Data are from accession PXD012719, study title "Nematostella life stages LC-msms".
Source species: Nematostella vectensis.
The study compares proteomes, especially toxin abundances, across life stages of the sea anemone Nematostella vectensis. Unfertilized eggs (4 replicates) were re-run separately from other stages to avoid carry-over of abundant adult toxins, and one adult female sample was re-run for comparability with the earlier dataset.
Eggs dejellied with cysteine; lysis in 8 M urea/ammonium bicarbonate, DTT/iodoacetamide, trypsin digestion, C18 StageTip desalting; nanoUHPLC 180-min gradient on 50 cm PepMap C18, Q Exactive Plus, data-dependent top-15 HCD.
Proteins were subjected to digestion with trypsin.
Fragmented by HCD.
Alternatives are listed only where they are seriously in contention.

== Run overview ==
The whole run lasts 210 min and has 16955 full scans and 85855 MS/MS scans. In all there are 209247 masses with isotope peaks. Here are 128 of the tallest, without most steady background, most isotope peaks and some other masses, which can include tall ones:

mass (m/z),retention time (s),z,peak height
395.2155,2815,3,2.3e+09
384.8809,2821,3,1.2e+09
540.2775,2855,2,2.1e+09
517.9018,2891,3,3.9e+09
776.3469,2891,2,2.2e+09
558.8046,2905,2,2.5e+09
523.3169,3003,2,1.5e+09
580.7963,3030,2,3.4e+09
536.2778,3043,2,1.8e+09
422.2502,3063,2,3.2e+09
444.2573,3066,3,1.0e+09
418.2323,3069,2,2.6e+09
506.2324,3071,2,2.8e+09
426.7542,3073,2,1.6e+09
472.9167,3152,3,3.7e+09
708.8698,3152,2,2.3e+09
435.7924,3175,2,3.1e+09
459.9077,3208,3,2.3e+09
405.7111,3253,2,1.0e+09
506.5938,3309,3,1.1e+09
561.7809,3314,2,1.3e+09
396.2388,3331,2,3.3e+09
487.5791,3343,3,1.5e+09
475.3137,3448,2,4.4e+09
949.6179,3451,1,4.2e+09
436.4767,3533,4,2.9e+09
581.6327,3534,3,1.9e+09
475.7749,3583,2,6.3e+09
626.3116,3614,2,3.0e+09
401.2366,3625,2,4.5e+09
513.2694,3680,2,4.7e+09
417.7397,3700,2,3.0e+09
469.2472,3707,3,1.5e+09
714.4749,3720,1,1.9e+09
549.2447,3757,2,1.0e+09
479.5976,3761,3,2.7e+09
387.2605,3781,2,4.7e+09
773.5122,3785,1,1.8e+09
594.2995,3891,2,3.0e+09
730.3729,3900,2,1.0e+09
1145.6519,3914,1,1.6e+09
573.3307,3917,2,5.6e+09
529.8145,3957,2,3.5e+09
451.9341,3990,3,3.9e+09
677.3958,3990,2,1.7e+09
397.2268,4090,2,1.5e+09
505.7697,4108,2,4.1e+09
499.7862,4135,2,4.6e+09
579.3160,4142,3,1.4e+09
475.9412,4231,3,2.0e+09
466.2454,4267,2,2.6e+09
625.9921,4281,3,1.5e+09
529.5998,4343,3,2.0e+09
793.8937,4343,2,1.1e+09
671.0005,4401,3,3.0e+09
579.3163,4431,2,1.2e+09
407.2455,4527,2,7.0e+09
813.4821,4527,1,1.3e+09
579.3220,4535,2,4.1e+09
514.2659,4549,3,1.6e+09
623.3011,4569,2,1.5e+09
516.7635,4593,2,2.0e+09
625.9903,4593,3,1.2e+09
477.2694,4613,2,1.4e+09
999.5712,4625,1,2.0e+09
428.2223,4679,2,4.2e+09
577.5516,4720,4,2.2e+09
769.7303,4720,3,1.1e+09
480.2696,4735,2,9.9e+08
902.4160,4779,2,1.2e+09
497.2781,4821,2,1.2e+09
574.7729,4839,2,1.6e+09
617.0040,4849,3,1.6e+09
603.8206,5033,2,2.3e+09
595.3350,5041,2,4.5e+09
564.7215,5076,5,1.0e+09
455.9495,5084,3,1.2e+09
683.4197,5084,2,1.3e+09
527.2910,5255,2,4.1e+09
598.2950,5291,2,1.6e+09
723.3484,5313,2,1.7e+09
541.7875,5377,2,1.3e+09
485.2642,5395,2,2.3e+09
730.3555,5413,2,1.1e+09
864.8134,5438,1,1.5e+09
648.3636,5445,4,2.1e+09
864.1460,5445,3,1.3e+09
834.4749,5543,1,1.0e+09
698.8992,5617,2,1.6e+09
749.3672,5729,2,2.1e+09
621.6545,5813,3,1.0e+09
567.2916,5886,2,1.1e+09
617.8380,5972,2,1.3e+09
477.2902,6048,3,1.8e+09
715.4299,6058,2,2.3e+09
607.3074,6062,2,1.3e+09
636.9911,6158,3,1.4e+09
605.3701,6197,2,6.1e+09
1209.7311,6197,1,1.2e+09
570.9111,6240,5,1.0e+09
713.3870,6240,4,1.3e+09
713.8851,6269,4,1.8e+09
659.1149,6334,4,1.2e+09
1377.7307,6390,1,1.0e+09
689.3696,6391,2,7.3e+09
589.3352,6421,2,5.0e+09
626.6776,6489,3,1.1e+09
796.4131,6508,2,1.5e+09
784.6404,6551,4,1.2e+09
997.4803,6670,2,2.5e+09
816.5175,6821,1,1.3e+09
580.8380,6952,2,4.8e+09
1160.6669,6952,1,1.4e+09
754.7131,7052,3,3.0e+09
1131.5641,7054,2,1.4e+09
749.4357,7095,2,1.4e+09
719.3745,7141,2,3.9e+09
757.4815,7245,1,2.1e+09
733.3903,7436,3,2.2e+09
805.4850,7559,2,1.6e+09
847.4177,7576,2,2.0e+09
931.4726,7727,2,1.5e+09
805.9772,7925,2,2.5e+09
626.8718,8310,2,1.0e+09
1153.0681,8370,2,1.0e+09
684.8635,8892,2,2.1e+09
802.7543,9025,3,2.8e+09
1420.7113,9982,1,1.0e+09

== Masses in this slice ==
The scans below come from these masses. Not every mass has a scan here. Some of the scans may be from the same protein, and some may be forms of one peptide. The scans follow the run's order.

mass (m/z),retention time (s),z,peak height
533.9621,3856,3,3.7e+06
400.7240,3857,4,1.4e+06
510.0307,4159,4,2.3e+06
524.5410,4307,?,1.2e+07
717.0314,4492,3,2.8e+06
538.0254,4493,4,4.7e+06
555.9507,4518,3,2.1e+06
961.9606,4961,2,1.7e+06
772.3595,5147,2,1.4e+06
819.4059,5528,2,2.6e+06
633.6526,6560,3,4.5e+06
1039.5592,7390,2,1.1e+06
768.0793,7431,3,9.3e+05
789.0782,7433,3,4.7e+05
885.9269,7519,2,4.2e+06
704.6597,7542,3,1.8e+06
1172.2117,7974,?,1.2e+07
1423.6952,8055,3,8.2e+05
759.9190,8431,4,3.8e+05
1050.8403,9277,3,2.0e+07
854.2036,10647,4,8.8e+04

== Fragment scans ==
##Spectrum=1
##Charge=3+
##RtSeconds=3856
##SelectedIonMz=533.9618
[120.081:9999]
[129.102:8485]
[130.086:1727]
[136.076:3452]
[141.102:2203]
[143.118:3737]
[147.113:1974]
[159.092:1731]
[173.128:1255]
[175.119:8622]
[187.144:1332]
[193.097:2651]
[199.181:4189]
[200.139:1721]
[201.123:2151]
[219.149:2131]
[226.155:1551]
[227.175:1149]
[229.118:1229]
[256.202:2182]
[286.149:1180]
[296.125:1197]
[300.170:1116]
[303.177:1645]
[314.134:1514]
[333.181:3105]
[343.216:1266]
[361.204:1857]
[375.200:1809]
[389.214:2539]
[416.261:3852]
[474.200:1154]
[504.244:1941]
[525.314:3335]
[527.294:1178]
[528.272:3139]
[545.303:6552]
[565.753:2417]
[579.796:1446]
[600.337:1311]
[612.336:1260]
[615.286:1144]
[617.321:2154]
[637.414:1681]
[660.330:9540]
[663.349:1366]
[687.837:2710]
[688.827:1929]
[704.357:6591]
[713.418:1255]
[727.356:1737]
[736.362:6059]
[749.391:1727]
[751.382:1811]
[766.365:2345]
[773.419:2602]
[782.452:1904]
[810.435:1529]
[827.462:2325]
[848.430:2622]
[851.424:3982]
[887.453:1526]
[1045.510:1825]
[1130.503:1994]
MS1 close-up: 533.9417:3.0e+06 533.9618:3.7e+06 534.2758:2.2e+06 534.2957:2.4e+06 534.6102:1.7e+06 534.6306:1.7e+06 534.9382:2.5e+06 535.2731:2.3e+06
Peak labels:
- 660.330: y5
- 175.119: y1
- 129.102: b2^2
- 545.303: y4
- 416.261: y3
- 528.272: y4-NH3
- 773.419: y6
- 827.462: b7
- 303.177: y2
- 810.435: b7-NH3
- 887.453: y7
- 600.337: b5
- 713.418: b6
- 286.149: y2-NH3
- 527.294: y4-H2O
Interpretation: KKLDDLNLDEIQR, probability 99%
Protein: mitogen-activated protein kinase kinase (NEMVEDRAFT_v1g91949, A7RSF4)

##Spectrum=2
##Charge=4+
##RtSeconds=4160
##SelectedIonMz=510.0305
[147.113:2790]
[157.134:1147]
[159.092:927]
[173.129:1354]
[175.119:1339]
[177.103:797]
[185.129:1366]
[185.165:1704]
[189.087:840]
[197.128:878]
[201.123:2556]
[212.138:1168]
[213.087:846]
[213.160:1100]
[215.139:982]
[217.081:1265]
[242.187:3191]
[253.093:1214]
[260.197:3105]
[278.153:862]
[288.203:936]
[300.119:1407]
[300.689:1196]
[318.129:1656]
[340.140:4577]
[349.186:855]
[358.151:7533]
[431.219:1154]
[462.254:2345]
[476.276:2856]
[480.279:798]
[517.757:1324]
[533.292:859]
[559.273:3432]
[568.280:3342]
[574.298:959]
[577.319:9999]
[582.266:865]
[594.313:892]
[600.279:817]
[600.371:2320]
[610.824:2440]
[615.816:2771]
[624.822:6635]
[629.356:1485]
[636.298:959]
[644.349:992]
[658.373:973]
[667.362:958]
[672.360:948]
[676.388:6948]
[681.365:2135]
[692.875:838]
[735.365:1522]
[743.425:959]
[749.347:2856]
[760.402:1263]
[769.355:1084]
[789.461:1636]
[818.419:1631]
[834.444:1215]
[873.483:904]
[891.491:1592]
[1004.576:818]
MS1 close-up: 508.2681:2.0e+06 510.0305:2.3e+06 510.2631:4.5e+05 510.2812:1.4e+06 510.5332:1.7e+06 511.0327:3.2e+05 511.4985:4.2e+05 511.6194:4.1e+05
Peak labels:
- 577.319: y5
- 358.151: b3
- 676.388: y6
- 624.822: b12^2
- 340.140: b3-H2O
- 559.273: b11-H2O^2
- 568.280: b11^2
- 242.187: y2-H2O
- 260.197: y2
- 476.276: y4
- 147.113: y1
- 615.816: b12-H2O^2
- 201.123: int(VT)
- 681.365: b13^2
- 185.165: int(IV-CO)
- 318.129: int(TSE)
- 300.119: int(TSE-H2O)
- 173.129: int(VT-CO)
- 517.757: b10^2
- 217.081: int(SE)
- 213.160: int(IV)
- 769.355: b7
- 215.139: int(TL)
- 658.373: y6-H2O
- 672.360: b13-H2O^2
- 197.128: int(TL-H2O)
- 189.087: int(TS)
- 480.279: int(PPATL)
Interpretation: GYHPEGKPPATLIVTSELK, probability 99%
Protein: Right handed beta helix domain-containing protein (NEMVEDRAFT_v1g170503, A7SGU4)

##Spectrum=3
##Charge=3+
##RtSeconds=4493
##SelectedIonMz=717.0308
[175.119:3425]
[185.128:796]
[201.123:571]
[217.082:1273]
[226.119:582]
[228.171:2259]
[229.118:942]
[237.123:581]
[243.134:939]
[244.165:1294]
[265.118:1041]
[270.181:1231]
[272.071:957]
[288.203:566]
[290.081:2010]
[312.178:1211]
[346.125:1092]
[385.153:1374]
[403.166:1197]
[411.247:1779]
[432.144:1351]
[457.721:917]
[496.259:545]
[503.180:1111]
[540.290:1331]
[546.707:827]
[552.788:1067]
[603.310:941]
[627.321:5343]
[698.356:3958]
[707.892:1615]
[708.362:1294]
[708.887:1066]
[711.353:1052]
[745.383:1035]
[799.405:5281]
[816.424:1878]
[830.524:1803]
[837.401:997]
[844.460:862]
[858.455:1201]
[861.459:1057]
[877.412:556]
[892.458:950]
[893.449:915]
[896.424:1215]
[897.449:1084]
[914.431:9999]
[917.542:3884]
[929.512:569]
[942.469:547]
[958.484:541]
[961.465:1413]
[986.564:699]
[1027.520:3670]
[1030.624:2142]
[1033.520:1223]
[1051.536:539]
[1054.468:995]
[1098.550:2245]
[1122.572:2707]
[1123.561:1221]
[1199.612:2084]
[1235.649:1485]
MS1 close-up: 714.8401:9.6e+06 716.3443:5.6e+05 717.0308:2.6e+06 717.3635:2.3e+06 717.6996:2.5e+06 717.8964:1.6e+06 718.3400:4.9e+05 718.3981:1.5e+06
Peak labels:
- 914.431: y8
- 627.321: y5
- 799.405: y7
- 698.356: y6
- 1027.520: y9
- 175.119: y1
- 1122.572: b10
- 228.171: b2
- 1098.550: y10
- 1199.612: y11
- 411.247: y3
- 1235.649: b11
- 961.465: y17^2
- 540.290: y4
- 708.362: b6
- 217.082: int(TD)
- 1033.520: b9-H2O
- 896.424: y8-H2O
- 312.178: y2
- 346.125: int(TDE)
- 552.788: b10-H2O^2
- 711.353: prec-NH3^3
- 265.118: int(TY)
- 837.401: b7
- 229.118: int(ID)
- 243.134: int(EL)
- 457.721: y8^2
- 185.128: int(AI)
- 237.123: int(TY-CO)
- 201.123: int(ID-CO)
- 1051.536: b9
Interpretation: VKTYTDELTAIDTASEVHR, probability 99%
Protein: NADH dehydrogenase [ubiquinone] iron-sulfur protein 3, mitochondrial (NEMVEDRAFT_v1g25207, A7SGV0)

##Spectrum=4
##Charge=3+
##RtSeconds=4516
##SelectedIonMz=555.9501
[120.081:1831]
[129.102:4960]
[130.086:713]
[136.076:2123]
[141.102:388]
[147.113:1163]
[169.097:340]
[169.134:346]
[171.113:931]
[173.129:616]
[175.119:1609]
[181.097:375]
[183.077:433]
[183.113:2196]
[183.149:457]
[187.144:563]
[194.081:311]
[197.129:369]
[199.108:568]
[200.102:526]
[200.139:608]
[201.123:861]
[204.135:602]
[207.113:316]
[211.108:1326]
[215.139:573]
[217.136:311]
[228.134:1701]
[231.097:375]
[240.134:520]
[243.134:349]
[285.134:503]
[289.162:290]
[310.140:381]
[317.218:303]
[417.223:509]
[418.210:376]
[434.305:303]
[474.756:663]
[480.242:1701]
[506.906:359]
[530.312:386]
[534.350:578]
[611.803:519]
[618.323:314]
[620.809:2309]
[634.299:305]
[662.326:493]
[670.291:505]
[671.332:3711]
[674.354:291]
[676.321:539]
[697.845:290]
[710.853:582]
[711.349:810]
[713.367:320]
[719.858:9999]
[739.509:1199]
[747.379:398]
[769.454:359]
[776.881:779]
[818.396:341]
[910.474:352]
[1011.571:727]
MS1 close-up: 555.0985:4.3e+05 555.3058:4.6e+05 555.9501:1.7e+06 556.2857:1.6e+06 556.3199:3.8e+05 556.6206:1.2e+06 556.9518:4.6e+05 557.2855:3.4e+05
Peak labels:
- 719.858: y12^2
- 671.332: y11^2
- 620.809: y10^2
- 136.076: imm. Y
- 228.134: b2
- 480.242: y12^3
- 175.119: y1
- 211.108: b2-NH3
- 171.113: int(PT-CO)
- 711.349: y12-NH3^2
- 776.881: y13^2
- 474.756: y8^2
- 200.139: a2
- 710.853: y12-H2O^2
- 215.139: int(LT)
- 199.108: int(PT)
- 187.144: int(LT-CO)
- 611.803: y10-H2O^2
- 662.326: y11-H2O^2
- 418.210: y7^2
- 181.097: int(PT-H2O)
- 231.097: int(TE)
- 197.129: int(LT-H2O)
- 818.396: y7-NH3
Interpretation: LNPTEYLTATAC[+57.0215]RR, probability 99%
Protein: SWI/SNF complex subunit SMARCC2 (NEMVEDRAFT_v1g30373, A7RGR1)

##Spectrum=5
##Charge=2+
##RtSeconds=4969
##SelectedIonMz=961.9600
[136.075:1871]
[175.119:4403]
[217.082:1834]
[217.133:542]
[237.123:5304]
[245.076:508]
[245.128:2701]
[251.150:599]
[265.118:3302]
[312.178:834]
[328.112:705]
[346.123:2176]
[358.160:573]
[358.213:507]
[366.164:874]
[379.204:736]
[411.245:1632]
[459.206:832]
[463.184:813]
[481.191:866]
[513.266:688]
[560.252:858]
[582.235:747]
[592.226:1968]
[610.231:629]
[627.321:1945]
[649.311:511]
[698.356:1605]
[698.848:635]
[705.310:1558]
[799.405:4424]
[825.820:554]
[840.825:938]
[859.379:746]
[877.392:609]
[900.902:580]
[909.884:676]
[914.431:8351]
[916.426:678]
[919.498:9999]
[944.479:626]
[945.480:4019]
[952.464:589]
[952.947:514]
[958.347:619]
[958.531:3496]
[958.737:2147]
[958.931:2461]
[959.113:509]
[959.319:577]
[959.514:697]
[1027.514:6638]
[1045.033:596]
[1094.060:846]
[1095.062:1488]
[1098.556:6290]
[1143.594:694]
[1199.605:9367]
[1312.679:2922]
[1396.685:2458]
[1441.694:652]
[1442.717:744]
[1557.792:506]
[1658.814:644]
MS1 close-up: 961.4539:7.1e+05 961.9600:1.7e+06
Peak labels:
- 1199.605: y11
- 914.431: y8
- 1027.514: y9
- 1098.556: y10
- 237.123: a2
- 799.405: y7
- 175.119: y1
- 265.118: b2
- 1312.679: y12
- 346.123: int(TDE)
- 592.226: b5-H2O
- 627.321: y5
- 136.075: imm. Y
- 217.082: int(TD)
- 411.245: y3
- 698.356: y6
- 705.310: b6-H2O
- 366.164: b3
- 481.191: b4
- 312.178: y2
- 459.206: int(TDEL)
- 463.184: b4-H2O
- 328.112: int(TDE-H2O)
- 610.231: b5
- 877.392: b8-H2O
- 952.464: prec-H2O^2
- 358.160: int(DEL)
- 952.947: prec-NH3^2
- 245.076: int(DE)
Interpretation: TYTDELTAIDTASEVHR as its M+1 isotope, probability 99%
Protein: NADH dehydrogenase [ubiquinone] iron-sulfur protein 3, mitochondrial (NEMVEDRAFT_v1g25207, A7SGV0)

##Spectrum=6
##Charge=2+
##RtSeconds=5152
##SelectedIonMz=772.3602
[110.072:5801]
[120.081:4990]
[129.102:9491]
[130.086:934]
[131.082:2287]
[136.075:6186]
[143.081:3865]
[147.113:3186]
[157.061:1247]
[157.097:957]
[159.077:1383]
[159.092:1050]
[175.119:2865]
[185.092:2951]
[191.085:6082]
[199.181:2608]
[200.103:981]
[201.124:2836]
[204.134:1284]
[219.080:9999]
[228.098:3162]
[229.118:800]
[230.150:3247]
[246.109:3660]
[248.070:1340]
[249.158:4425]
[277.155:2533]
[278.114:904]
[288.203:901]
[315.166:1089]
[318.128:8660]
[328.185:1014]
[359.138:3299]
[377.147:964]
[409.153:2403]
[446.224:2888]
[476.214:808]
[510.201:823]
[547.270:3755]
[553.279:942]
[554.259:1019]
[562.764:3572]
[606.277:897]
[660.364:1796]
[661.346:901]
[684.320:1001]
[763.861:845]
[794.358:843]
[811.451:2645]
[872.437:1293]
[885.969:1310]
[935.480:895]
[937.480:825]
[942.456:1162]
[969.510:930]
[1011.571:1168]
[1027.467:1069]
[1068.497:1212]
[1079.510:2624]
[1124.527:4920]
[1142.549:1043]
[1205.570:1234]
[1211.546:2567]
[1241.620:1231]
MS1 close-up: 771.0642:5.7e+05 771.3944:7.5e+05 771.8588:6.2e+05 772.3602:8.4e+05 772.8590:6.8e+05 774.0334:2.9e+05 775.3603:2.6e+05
Peak labels:
- 219.080: b2
- 129.102: y1-H2O
- 191.085: a2
- 120.081: imm. F
- 1124.527: y9
- 562.764: y9^2
- 147.113: y1
- 1211.546: y10
- 277.155: y2-NH3
- 1027.467: y8
- 684.320: y5
- 553.279: y4
- 130.086: y1-NH3
- 606.277: y10^2
Interpretation: SMISPSQQMMQFK as its M+1 isotope, probability 99%
Protein: SWI/SNF complex subunit SMARCC2 (NEMVEDRAFT_v1g30373, A7RGR1)

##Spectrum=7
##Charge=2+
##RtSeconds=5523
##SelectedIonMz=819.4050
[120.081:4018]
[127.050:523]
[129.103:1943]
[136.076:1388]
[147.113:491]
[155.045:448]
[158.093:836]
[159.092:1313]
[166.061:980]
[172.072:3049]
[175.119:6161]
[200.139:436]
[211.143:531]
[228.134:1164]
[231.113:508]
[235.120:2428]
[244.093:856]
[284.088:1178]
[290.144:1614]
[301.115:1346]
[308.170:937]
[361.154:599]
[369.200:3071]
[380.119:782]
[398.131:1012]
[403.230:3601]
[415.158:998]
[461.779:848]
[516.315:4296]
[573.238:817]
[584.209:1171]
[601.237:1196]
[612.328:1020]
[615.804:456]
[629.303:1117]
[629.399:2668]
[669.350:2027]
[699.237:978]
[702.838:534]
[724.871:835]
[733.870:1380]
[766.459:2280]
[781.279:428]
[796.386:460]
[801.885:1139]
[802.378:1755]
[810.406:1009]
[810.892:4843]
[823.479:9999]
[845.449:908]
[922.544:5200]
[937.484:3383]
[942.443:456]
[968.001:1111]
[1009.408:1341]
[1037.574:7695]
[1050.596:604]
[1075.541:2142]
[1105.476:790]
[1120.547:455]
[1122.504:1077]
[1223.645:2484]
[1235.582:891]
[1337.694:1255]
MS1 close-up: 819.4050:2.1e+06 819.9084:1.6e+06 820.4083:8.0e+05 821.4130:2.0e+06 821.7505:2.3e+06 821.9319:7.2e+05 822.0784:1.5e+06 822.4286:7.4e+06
Peak labels:
- 823.479: y7
- 1037.574: y9
- 175.119: y1
- 922.544: y8
- 810.892: prec-NH3^2
- 516.315: y4
- 403.230: y3
- 172.072: b2
- 629.399: y5
- 1223.645: y10
- 766.459: y6
- 669.350: y11^2
- 290.144: y2
- 733.870: y12^2
- 301.115: b3
- 1009.408: b9
- 159.092: imm. W
- 1337.694: y11
- 601.237: b5
- 284.088: b3-NH3
- 584.209: b5-NH3
- 1122.504: b10
- 612.328: y10^2
- 398.131: b4-NH3
- 810.406: prec-H2O^2
- 415.158: b4
- 699.237: b6-NH3
- 308.170: int(GHI)
- 1235.582: b11
- 244.093: int(NE)
- 461.779: y8^2
- 158.093: y1-NH3
- 724.871: y12-H2O^2
- 573.238: a5
- 1105.476: b10-NH3
- 155.045: b2-NH3
Interpretation: GNENWDVGHIILDR, probability 99%
Protein: Right handed beta helix domain-containing protein (NEMVEDRAFT_v1g170503, A7SGU4)

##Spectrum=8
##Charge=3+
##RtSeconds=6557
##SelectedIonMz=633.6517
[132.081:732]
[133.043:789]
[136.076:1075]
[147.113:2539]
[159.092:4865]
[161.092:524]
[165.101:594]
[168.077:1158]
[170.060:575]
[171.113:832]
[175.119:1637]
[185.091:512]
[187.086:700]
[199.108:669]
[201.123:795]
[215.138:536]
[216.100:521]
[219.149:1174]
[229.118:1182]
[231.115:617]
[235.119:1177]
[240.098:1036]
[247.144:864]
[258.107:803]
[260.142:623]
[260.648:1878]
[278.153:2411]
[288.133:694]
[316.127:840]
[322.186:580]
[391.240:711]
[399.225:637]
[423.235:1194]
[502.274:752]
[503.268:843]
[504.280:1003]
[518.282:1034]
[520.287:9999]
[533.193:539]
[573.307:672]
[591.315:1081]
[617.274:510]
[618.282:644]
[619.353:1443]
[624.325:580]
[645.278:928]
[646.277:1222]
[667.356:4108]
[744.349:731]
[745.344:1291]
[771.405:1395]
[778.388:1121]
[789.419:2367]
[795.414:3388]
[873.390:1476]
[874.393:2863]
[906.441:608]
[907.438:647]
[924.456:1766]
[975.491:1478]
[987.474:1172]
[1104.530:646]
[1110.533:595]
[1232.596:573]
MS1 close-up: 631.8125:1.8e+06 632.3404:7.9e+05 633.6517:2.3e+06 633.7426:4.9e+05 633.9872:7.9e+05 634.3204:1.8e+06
Peak labels:
- 520.287: y4
- 159.092: imm. W
- 667.356: y5
- 795.414: y6
- 789.419: b7
- 260.648: y4^2
- 924.456: y7
- 175.119: y1
- 975.491: b8
- 771.405: b7-H2O
- 423.235: y3
- 229.118: int(DI)
- 778.388: y6-NH3
- 591.315: b5
- 240.098: int(EQ-H2O)
- 504.280: b4
- 316.127: int(WE)
- 171.113: int(PT-CO)
- 258.107: int(EQ)
- 201.123: int(IS)
- 502.274: y4-H2O
- 288.133: int(TW)
- 573.307: b5-H2O
- 199.108: int(PT)
- 907.438: y7-NH3
- 1104.530: b9
- 399.225: int(ISPT)
- 906.441: y7-H2O
- 1110.533: y8
- 322.186: y2
- 1232.596: b10
- 185.091: int(SP)
Interpretation: KFDISPTWEQFPTFR, probability 99%
Protein: NADH dehydrogenase [ubiquinone] iron-sulfur protein 3, mitochondrial (NEMVEDRAFT_v1g25207, A7SGV0)

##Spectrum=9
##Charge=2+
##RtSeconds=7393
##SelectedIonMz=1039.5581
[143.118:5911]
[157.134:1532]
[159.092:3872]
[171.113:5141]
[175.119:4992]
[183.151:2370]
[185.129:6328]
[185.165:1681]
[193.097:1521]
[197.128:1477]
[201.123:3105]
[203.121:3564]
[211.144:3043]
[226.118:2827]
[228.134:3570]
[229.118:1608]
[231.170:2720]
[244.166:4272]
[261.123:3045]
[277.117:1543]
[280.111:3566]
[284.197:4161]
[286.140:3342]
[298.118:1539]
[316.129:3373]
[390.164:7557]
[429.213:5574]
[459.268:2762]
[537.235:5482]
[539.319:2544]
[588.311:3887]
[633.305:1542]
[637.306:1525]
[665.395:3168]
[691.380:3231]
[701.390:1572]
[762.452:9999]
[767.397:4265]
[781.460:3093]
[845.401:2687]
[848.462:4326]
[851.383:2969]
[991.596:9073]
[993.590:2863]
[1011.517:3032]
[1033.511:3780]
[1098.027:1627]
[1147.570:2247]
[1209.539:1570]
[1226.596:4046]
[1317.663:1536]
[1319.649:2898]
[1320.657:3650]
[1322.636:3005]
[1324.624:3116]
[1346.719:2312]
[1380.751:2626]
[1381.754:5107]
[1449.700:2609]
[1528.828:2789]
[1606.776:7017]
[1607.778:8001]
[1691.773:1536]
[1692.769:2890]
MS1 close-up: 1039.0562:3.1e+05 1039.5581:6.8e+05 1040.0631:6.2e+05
Peak labels:
- 762.452: y7
- 429.213: b3
- 244.166: y2
- 159.092: imm. W
- 316.129: b2
- 665.395: y6
- 633.305: b5
- 298.118: b2-H2O
Interpretation: [+42.0106]-SWLFGVNKDNLPPPNLPK, probability 90%
Protein: AAA+ ATPase domain-containing protein (NEMVEDRAFT_v1g165363, A7S1M1)

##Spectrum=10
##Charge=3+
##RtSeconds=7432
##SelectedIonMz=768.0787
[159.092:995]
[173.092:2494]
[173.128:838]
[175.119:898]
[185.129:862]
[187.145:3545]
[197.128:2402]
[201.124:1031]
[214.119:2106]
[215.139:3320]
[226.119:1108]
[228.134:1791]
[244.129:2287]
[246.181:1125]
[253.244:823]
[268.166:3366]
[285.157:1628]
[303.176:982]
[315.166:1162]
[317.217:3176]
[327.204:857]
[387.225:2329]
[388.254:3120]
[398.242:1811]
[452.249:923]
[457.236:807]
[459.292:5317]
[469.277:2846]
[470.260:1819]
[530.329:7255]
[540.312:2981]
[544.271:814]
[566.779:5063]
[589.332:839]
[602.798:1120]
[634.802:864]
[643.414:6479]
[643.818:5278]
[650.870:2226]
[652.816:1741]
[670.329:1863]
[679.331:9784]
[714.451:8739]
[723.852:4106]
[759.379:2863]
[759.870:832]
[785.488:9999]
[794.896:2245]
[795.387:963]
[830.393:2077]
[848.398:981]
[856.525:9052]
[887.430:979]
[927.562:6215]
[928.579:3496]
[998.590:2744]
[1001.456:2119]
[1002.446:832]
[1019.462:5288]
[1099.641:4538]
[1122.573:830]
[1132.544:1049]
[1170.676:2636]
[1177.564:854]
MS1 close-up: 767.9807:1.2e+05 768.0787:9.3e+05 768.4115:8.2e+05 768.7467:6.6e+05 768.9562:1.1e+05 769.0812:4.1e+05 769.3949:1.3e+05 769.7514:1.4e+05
Peak labels:
- 785.488: y9
- 856.525: y10
- 714.451: y8
- 530.329: y6
- 643.414: y7
- 927.562: y11
- 459.292: y5
- 1019.462: b11
- 1099.641: y13
- 187.145: a2
- 268.166: b3-H2O
- 215.139: b2
- 317.217: y3
- 388.254: y4
- 998.590: y12
- 1170.676: y14
- 173.092: int(TA)
- 197.128: b2-H2O
- 387.225: b4
- 244.129: int(ATA)
- 1001.456: b11-H2O
- 214.119: int(AAA)
- 830.393: b9-H2O
- 470.260: b5-H2O
- 228.134: int(NI)
- 285.157: int(GNI)
- 315.166: int(ATAA)
- 246.181: y2
- 226.119: int(ATA-H2O)
- 1132.544: b12
- 848.398: b9
- 185.129: int(IA)
- 327.204: int(AAAL)
- 1002.446: b11-NH3
Interpretation: ITATTGSSEGNIATAAAAALAAAAVK, probability 99%
Protein: SWI/SNF complex subunit SMARCC2 (NEMVEDRAFT_v1g30373, A7RGR1)

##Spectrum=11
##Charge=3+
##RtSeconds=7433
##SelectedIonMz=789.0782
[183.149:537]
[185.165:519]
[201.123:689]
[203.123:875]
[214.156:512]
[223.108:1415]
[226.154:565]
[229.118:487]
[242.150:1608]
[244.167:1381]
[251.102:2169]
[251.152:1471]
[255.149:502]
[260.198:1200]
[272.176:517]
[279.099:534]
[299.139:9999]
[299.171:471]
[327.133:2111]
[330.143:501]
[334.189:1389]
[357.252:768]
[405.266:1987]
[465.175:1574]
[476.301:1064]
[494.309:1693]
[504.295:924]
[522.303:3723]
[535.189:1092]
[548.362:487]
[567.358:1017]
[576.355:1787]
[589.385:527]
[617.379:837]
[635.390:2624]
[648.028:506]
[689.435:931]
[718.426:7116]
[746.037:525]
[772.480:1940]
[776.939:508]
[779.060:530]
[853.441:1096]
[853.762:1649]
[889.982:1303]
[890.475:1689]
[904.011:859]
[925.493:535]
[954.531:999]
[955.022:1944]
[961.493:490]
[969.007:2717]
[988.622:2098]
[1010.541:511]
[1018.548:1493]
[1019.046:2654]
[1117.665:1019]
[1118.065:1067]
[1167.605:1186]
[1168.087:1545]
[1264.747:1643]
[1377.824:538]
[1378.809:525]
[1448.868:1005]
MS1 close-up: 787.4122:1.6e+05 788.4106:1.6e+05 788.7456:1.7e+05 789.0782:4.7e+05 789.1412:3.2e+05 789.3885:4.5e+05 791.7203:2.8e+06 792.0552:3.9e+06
Peak labels:
- 299.139: a2
- 1019.046: y18^2
- 327.133: b2
- 988.622: y8
- 1264.747: y10
- 260.198: y2
- 1117.665: y9
- 1448.868: y12
- 954.531: y17^2
- 904.011: y16^2
- 1377.824: y11
- 1010.541: y18-NH3^2
Interpretation: YYETSEAAALFEPVKQYLLK as its M+2 isotope, probability 90%
Protein: SWI/SNF complex subunit SMARCC2 (NEMVEDRAFT_v1g30373, A7RGR1)

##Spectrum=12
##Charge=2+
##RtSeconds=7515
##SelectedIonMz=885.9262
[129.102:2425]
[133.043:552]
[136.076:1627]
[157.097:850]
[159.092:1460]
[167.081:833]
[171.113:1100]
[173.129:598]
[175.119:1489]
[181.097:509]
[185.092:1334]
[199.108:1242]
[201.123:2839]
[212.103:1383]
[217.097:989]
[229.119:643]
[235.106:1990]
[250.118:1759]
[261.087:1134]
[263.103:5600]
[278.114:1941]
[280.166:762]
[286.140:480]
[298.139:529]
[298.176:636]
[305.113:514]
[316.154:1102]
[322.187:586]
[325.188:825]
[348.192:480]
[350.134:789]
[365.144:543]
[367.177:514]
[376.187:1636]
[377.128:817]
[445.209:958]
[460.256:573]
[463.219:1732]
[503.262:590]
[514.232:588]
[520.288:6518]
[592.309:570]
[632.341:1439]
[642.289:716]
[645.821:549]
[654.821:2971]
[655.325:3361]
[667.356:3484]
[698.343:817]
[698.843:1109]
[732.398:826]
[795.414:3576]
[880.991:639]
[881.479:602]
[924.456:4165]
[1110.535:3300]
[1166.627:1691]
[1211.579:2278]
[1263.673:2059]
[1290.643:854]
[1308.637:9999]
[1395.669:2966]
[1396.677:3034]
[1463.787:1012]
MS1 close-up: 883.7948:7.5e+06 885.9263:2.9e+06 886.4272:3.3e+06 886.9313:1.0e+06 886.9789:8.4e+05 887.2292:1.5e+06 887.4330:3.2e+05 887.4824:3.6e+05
Compared with scan 8, this peptide measures about 128.10 Da lighter. The peaks in common include that scan's y1, y2, y4, y5, y6, y7 and y8. Moved by the same mass: scan 8's b4 to 376.187 (b3 here), b5 to 463.219 (b4 here).
Peak labels:
- 1308.637: y10
- 520.288: y4
- 263.103: b2
- 924.456: y7
- 795.414: y6
- 667.356: y5
- 655.325: y10^2 M+1
- 1110.535: y8
- 1396.677: y11 M+1
- 654.821: y10^2
- 1395.669: y11
- 201.123: int(IS)
- 1211.579: y9
- 235.106: a2
- 463.219: b4
- 376.187: b3
- 175.119: y1
- 159.092: imm. W
- 185.092: int(SP)
- 199.108: int(PT)
- 698.843: y11^2 M+1
- 171.113: int(PT-CO)
- 445.209: b4-H2O
- 157.097: int(SP-CO)
- 167.081: int(SP-H2O)
- 698.343: y11^2
- 280.166: int(ISP-H2O)
- 642.289: int(PTWEQ)
- 229.119: int(DI)
- 298.176: int(ISP)
- 173.129: int(IS-CO)
- 503.262: y4-NH3
- 514.232: int(PTWE)
- 322.187: y2
- 645.821: y10-H2O^2
- 181.097: int(PT-H2O)
- 348.192: a3
- 286.140: int(SPT)
Interpretation: FDISPTWEQFPTFR, probability 99%
Protein: NADH dehydrogenase [ubiquinone] iron-sulfur protein 3, mitochondrial (NEMVEDRAFT_v1g25207, A7SGV0)

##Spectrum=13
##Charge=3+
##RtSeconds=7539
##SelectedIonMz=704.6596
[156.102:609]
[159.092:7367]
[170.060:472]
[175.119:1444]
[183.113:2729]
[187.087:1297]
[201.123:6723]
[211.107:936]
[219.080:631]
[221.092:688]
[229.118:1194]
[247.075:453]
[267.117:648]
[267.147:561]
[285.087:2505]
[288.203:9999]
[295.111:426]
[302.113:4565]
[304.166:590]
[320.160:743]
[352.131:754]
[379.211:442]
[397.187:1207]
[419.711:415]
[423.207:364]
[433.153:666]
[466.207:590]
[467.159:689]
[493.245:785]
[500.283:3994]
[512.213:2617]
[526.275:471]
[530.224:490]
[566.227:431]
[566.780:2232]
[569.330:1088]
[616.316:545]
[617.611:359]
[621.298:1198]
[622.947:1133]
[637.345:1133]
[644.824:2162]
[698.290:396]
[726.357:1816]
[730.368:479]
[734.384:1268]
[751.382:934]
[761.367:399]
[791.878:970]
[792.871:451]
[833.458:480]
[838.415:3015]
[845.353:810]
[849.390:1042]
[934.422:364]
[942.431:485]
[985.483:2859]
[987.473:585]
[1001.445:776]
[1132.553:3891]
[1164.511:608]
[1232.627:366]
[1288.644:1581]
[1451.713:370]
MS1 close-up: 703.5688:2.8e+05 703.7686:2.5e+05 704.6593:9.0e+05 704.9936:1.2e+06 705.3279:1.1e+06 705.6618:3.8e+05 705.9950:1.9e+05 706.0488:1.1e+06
Peak labels:
- 288.203: y2
- 159.092: imm. W
- 201.123: a2
- 302.113: int(WD)
- 500.283: y4
- 1132.553: y9
- 838.415: y7
- 985.483: y8
- 512.213: b4-H2O
- 566.780: y9^2
- 644.824: y11^2
- 726.357: y12^2
- 1288.644: y11
- 175.119: y1
- 397.187: b3-H2O
- 229.118: b2
- 637.345: y5
- 849.390: y14^2
- 791.878: y13^2
- 211.107: b2-H2O
- 751.382: y6
- 493.245: y8^2
- 352.131: int(MYG)
- 320.160: int(YGV)
- 467.159: int(DMYG)
- 221.092: int(YG)
- 433.153: int(WDM)
- 267.117: int(MY-CO)
- 219.080: int(DM-CO)
- 304.166: int(GVF)
- 616.316: y10^2
- 530.224: b4
- 942.431: y15^2
- 247.075: int(DM)
- 295.111: int(MY)
- 419.711: y7^2
- 1451.713: y12
Interpretation: EVWDMYGVFFSNHPDLR, probability 99%
Protein: NADH dehydrogenase [ubiquinone] iron-sulfur protein 3, mitochondrial (NEMVEDRAFT_v1g25207, A7SGV0)

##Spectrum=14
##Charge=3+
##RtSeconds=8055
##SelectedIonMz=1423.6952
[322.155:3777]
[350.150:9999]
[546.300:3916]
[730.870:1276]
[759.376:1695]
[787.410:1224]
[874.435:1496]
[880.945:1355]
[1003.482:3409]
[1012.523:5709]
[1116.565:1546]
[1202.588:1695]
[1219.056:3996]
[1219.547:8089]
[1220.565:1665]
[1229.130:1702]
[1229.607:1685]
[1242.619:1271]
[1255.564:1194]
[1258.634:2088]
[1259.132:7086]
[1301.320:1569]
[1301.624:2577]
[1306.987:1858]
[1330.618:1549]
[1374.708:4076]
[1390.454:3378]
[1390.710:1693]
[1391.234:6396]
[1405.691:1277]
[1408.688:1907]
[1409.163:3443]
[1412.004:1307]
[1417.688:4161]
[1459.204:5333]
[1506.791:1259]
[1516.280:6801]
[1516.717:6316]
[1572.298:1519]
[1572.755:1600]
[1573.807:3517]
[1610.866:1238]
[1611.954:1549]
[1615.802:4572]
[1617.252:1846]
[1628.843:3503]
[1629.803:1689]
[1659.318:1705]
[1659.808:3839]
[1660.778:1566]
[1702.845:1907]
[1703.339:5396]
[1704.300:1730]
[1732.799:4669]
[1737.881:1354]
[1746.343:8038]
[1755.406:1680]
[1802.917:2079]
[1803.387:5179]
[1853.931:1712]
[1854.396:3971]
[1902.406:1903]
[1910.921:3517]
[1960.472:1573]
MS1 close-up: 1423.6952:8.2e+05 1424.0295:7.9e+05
Peak labels: none made
Interpretation: no confident match

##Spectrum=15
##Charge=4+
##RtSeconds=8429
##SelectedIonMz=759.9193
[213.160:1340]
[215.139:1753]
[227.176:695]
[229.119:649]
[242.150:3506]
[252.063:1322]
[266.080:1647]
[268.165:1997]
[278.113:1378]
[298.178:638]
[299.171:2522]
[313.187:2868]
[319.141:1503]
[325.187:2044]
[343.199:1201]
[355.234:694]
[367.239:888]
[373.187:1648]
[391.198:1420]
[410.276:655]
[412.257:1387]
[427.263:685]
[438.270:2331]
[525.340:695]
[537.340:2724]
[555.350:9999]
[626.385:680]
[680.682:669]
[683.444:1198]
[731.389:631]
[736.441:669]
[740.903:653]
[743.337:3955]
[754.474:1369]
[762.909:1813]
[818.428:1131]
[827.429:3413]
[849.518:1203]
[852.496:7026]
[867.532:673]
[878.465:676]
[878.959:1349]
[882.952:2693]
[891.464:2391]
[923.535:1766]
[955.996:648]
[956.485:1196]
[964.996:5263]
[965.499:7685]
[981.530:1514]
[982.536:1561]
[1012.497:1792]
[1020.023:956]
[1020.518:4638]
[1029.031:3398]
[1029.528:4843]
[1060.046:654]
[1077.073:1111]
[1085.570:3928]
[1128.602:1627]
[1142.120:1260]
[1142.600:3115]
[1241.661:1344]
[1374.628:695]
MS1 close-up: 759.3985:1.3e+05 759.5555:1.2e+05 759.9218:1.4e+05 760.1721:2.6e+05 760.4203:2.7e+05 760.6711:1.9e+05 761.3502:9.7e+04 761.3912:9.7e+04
Peak labels:
- 555.350: b6
- 965.499: y17^2 M+1
- 964.996: y17^2
- 1029.528: y18^2 M+1
- 1020.518: y18-NH3^2
- 1085.570: y19^2
- 242.150: b3
- 827.429: y15^2
- 1029.031: y18^2
- 313.187: int(AQL)
- 537.340: b6-H2O
- 882.952: y16-NH3^2
- 299.171: int(VAQ)
- 891.464: y16^2
- 438.270: b5-H2O
- 325.187: b4-H2O
- 762.909: y14^2
- 215.139: int(TL)
- 319.141: int(NFG)
- 412.257: int(LVAQ)
- 754.474: y7
- 1241.661: b23^2
- 213.160: int(LV)
- 1142.120: y20^2
- 849.518: b9-H2O
- 343.199: b4
- 683.444: y6
- 956.485: y17-NH3^2
- 818.428: y15-H2O^2
- 1020.023: y18-H2O^2
- 227.176: int(LL)
- 355.234: int(QLL)
- 626.385: b7
- 867.532: b9
- 736.441: b8-H2O
- 955.996: y17-H2O^2
Interpretation: GLATLVAQLLQFQEDNFGHTVAKPPLTK, probability 99%
Protein: SWI/SNF complex subunit SMARCC2 (NEMVEDRAFT_v1g30373, A7RGR1)

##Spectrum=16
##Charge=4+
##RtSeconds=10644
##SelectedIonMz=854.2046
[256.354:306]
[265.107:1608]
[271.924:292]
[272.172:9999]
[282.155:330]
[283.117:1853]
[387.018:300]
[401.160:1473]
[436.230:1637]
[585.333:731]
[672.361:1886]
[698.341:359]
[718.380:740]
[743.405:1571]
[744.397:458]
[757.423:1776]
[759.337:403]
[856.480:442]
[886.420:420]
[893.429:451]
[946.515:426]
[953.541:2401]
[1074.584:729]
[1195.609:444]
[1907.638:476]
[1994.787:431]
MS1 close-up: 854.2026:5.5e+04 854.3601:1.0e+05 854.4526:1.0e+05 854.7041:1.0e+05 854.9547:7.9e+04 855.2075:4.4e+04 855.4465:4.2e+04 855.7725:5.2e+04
Peak labels:
- 272.172: y2
- 953.541: b9
- 672.361: y6
- 757.423: b7
- 743.405: y7
- 585.333: y5
- 1074.584: y10
- 856.480: y8
Interpretation: LGPLTFQPVPFSQQGNPIMSTVAFLASVVDPR, probability 90%
Protein: SWI/SNF complex subunit SMARCC2 (NEMVEDRAFT_v1g30373, A7RGR1)

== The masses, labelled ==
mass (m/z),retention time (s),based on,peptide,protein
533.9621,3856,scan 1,KKLDDLNLDEIQR,mitogen-activated protein kinase kinase (A7RSF4)
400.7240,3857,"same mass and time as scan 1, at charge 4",KKLDDLNLDEIQR,mitogen-activated protein kinase kinase (A7RSF4)
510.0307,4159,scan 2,GYHPEGKPPATLIVTSELK,Right handed beta helix domain-containing protein (A7SGU4)
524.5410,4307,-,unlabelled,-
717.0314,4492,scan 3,VKTYTDELTAIDTASEVHR,"NADH dehydrogenase [ubiquinone] iron-sulfur protein 3, mitochondrial (A7SGV0)"
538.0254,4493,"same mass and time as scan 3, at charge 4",VKTYTDELTAIDTASEVHR,"NADH dehydrogenase [ubiquinone] iron-sulfur protein 3, mitochondrial (A7SGV0)"
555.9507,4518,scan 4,LNPTEYLTATAC[+57.0215]RR,SWI/SNF complex subunit SMARCC2 (A7RGR1)
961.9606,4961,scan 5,TYTDELTAIDTASEVHR as its M+1 isotope,"NADH dehydrogenase [ubiquinone] iron-sulfur protein 3, mitochondrial (A7SGV0)"
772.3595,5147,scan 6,SMISPSQQMMQFK as its M+1 isotope,SWI/SNF complex subunit SMARCC2 (A7RGR1)
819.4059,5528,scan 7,GNENWDVGHIILDR,Right handed beta helix domain-containing protein (A7SGU4)
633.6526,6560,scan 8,KFDISPTWEQFPTFR,"NADH dehydrogenase [ubiquinone] iron-sulfur protein 3, mitochondrial (A7SGV0)"
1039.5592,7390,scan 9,[+42.0106]-SWLFGVNKDNLPPPNLPK,AAA+ ATPase domain-containing protein (A7S1M1)
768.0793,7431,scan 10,ITATTGSSEGNIATAAAAALAAAAVK,SWI/SNF complex subunit SMARCC2 (A7RGR1)
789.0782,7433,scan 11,YYETSEAAALFEPVKQYLLK as its M+2 isotope,SWI/SNF complex subunit SMARCC2 (A7RGR1)
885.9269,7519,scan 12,FDISPTWEQFPTFR,"NADH dehydrogenase [ubiquinone] iron-sulfur protein 3, mitochondrial (A7SGV0)"
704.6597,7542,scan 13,EVWDMYGVFFSNHPDLR,"NADH dehydrogenase [ubiquinone] iron-sulfur protein 3, mitochondrial (A7SGV0)"
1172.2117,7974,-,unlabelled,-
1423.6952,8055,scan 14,unlabelled,-
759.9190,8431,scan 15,GLATLVAQLLQFQEDNFGHTVAKPPLTK,SWI/SNF complex subunit SMARCC2 (A7RGR1)
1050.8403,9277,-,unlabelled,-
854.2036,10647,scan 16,LGPLTFQPVPFSQQGNPIMSTVAFLASVVDPR,SWI/SNF complex subunit SMARCC2 (A7RGR1)

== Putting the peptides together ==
- Scans 2 and 7: 2 peptides of Right handed beta helix domain-containing protein (NEMVEDRAFT_v1g170503, A7SGU4). These scans cover residues 275-293 and 535-548 of its 552 residues.
- Scans 3, 5, 8, 12 and 13: 5 peptides of NADH dehydrogenase [ubiquinone] iron-sulfur protein 3, mitochondrial (NEMVEDRAFT_v1g25207, A7SGV0). These scans cover residues 86-104, 112-128 and 175-189 of its 193 residues.
- Scans 4, 6, 10, 11, 15 and 16: 6 peptides of SWI/SNF complex subunit SMARCC2 (NEMVEDRAFT_v1g30373, A7RGR1). These scans cover residues 14-33, 48-75, 484-497, 558-570, 663-694 and 826-851 of its 961 residues.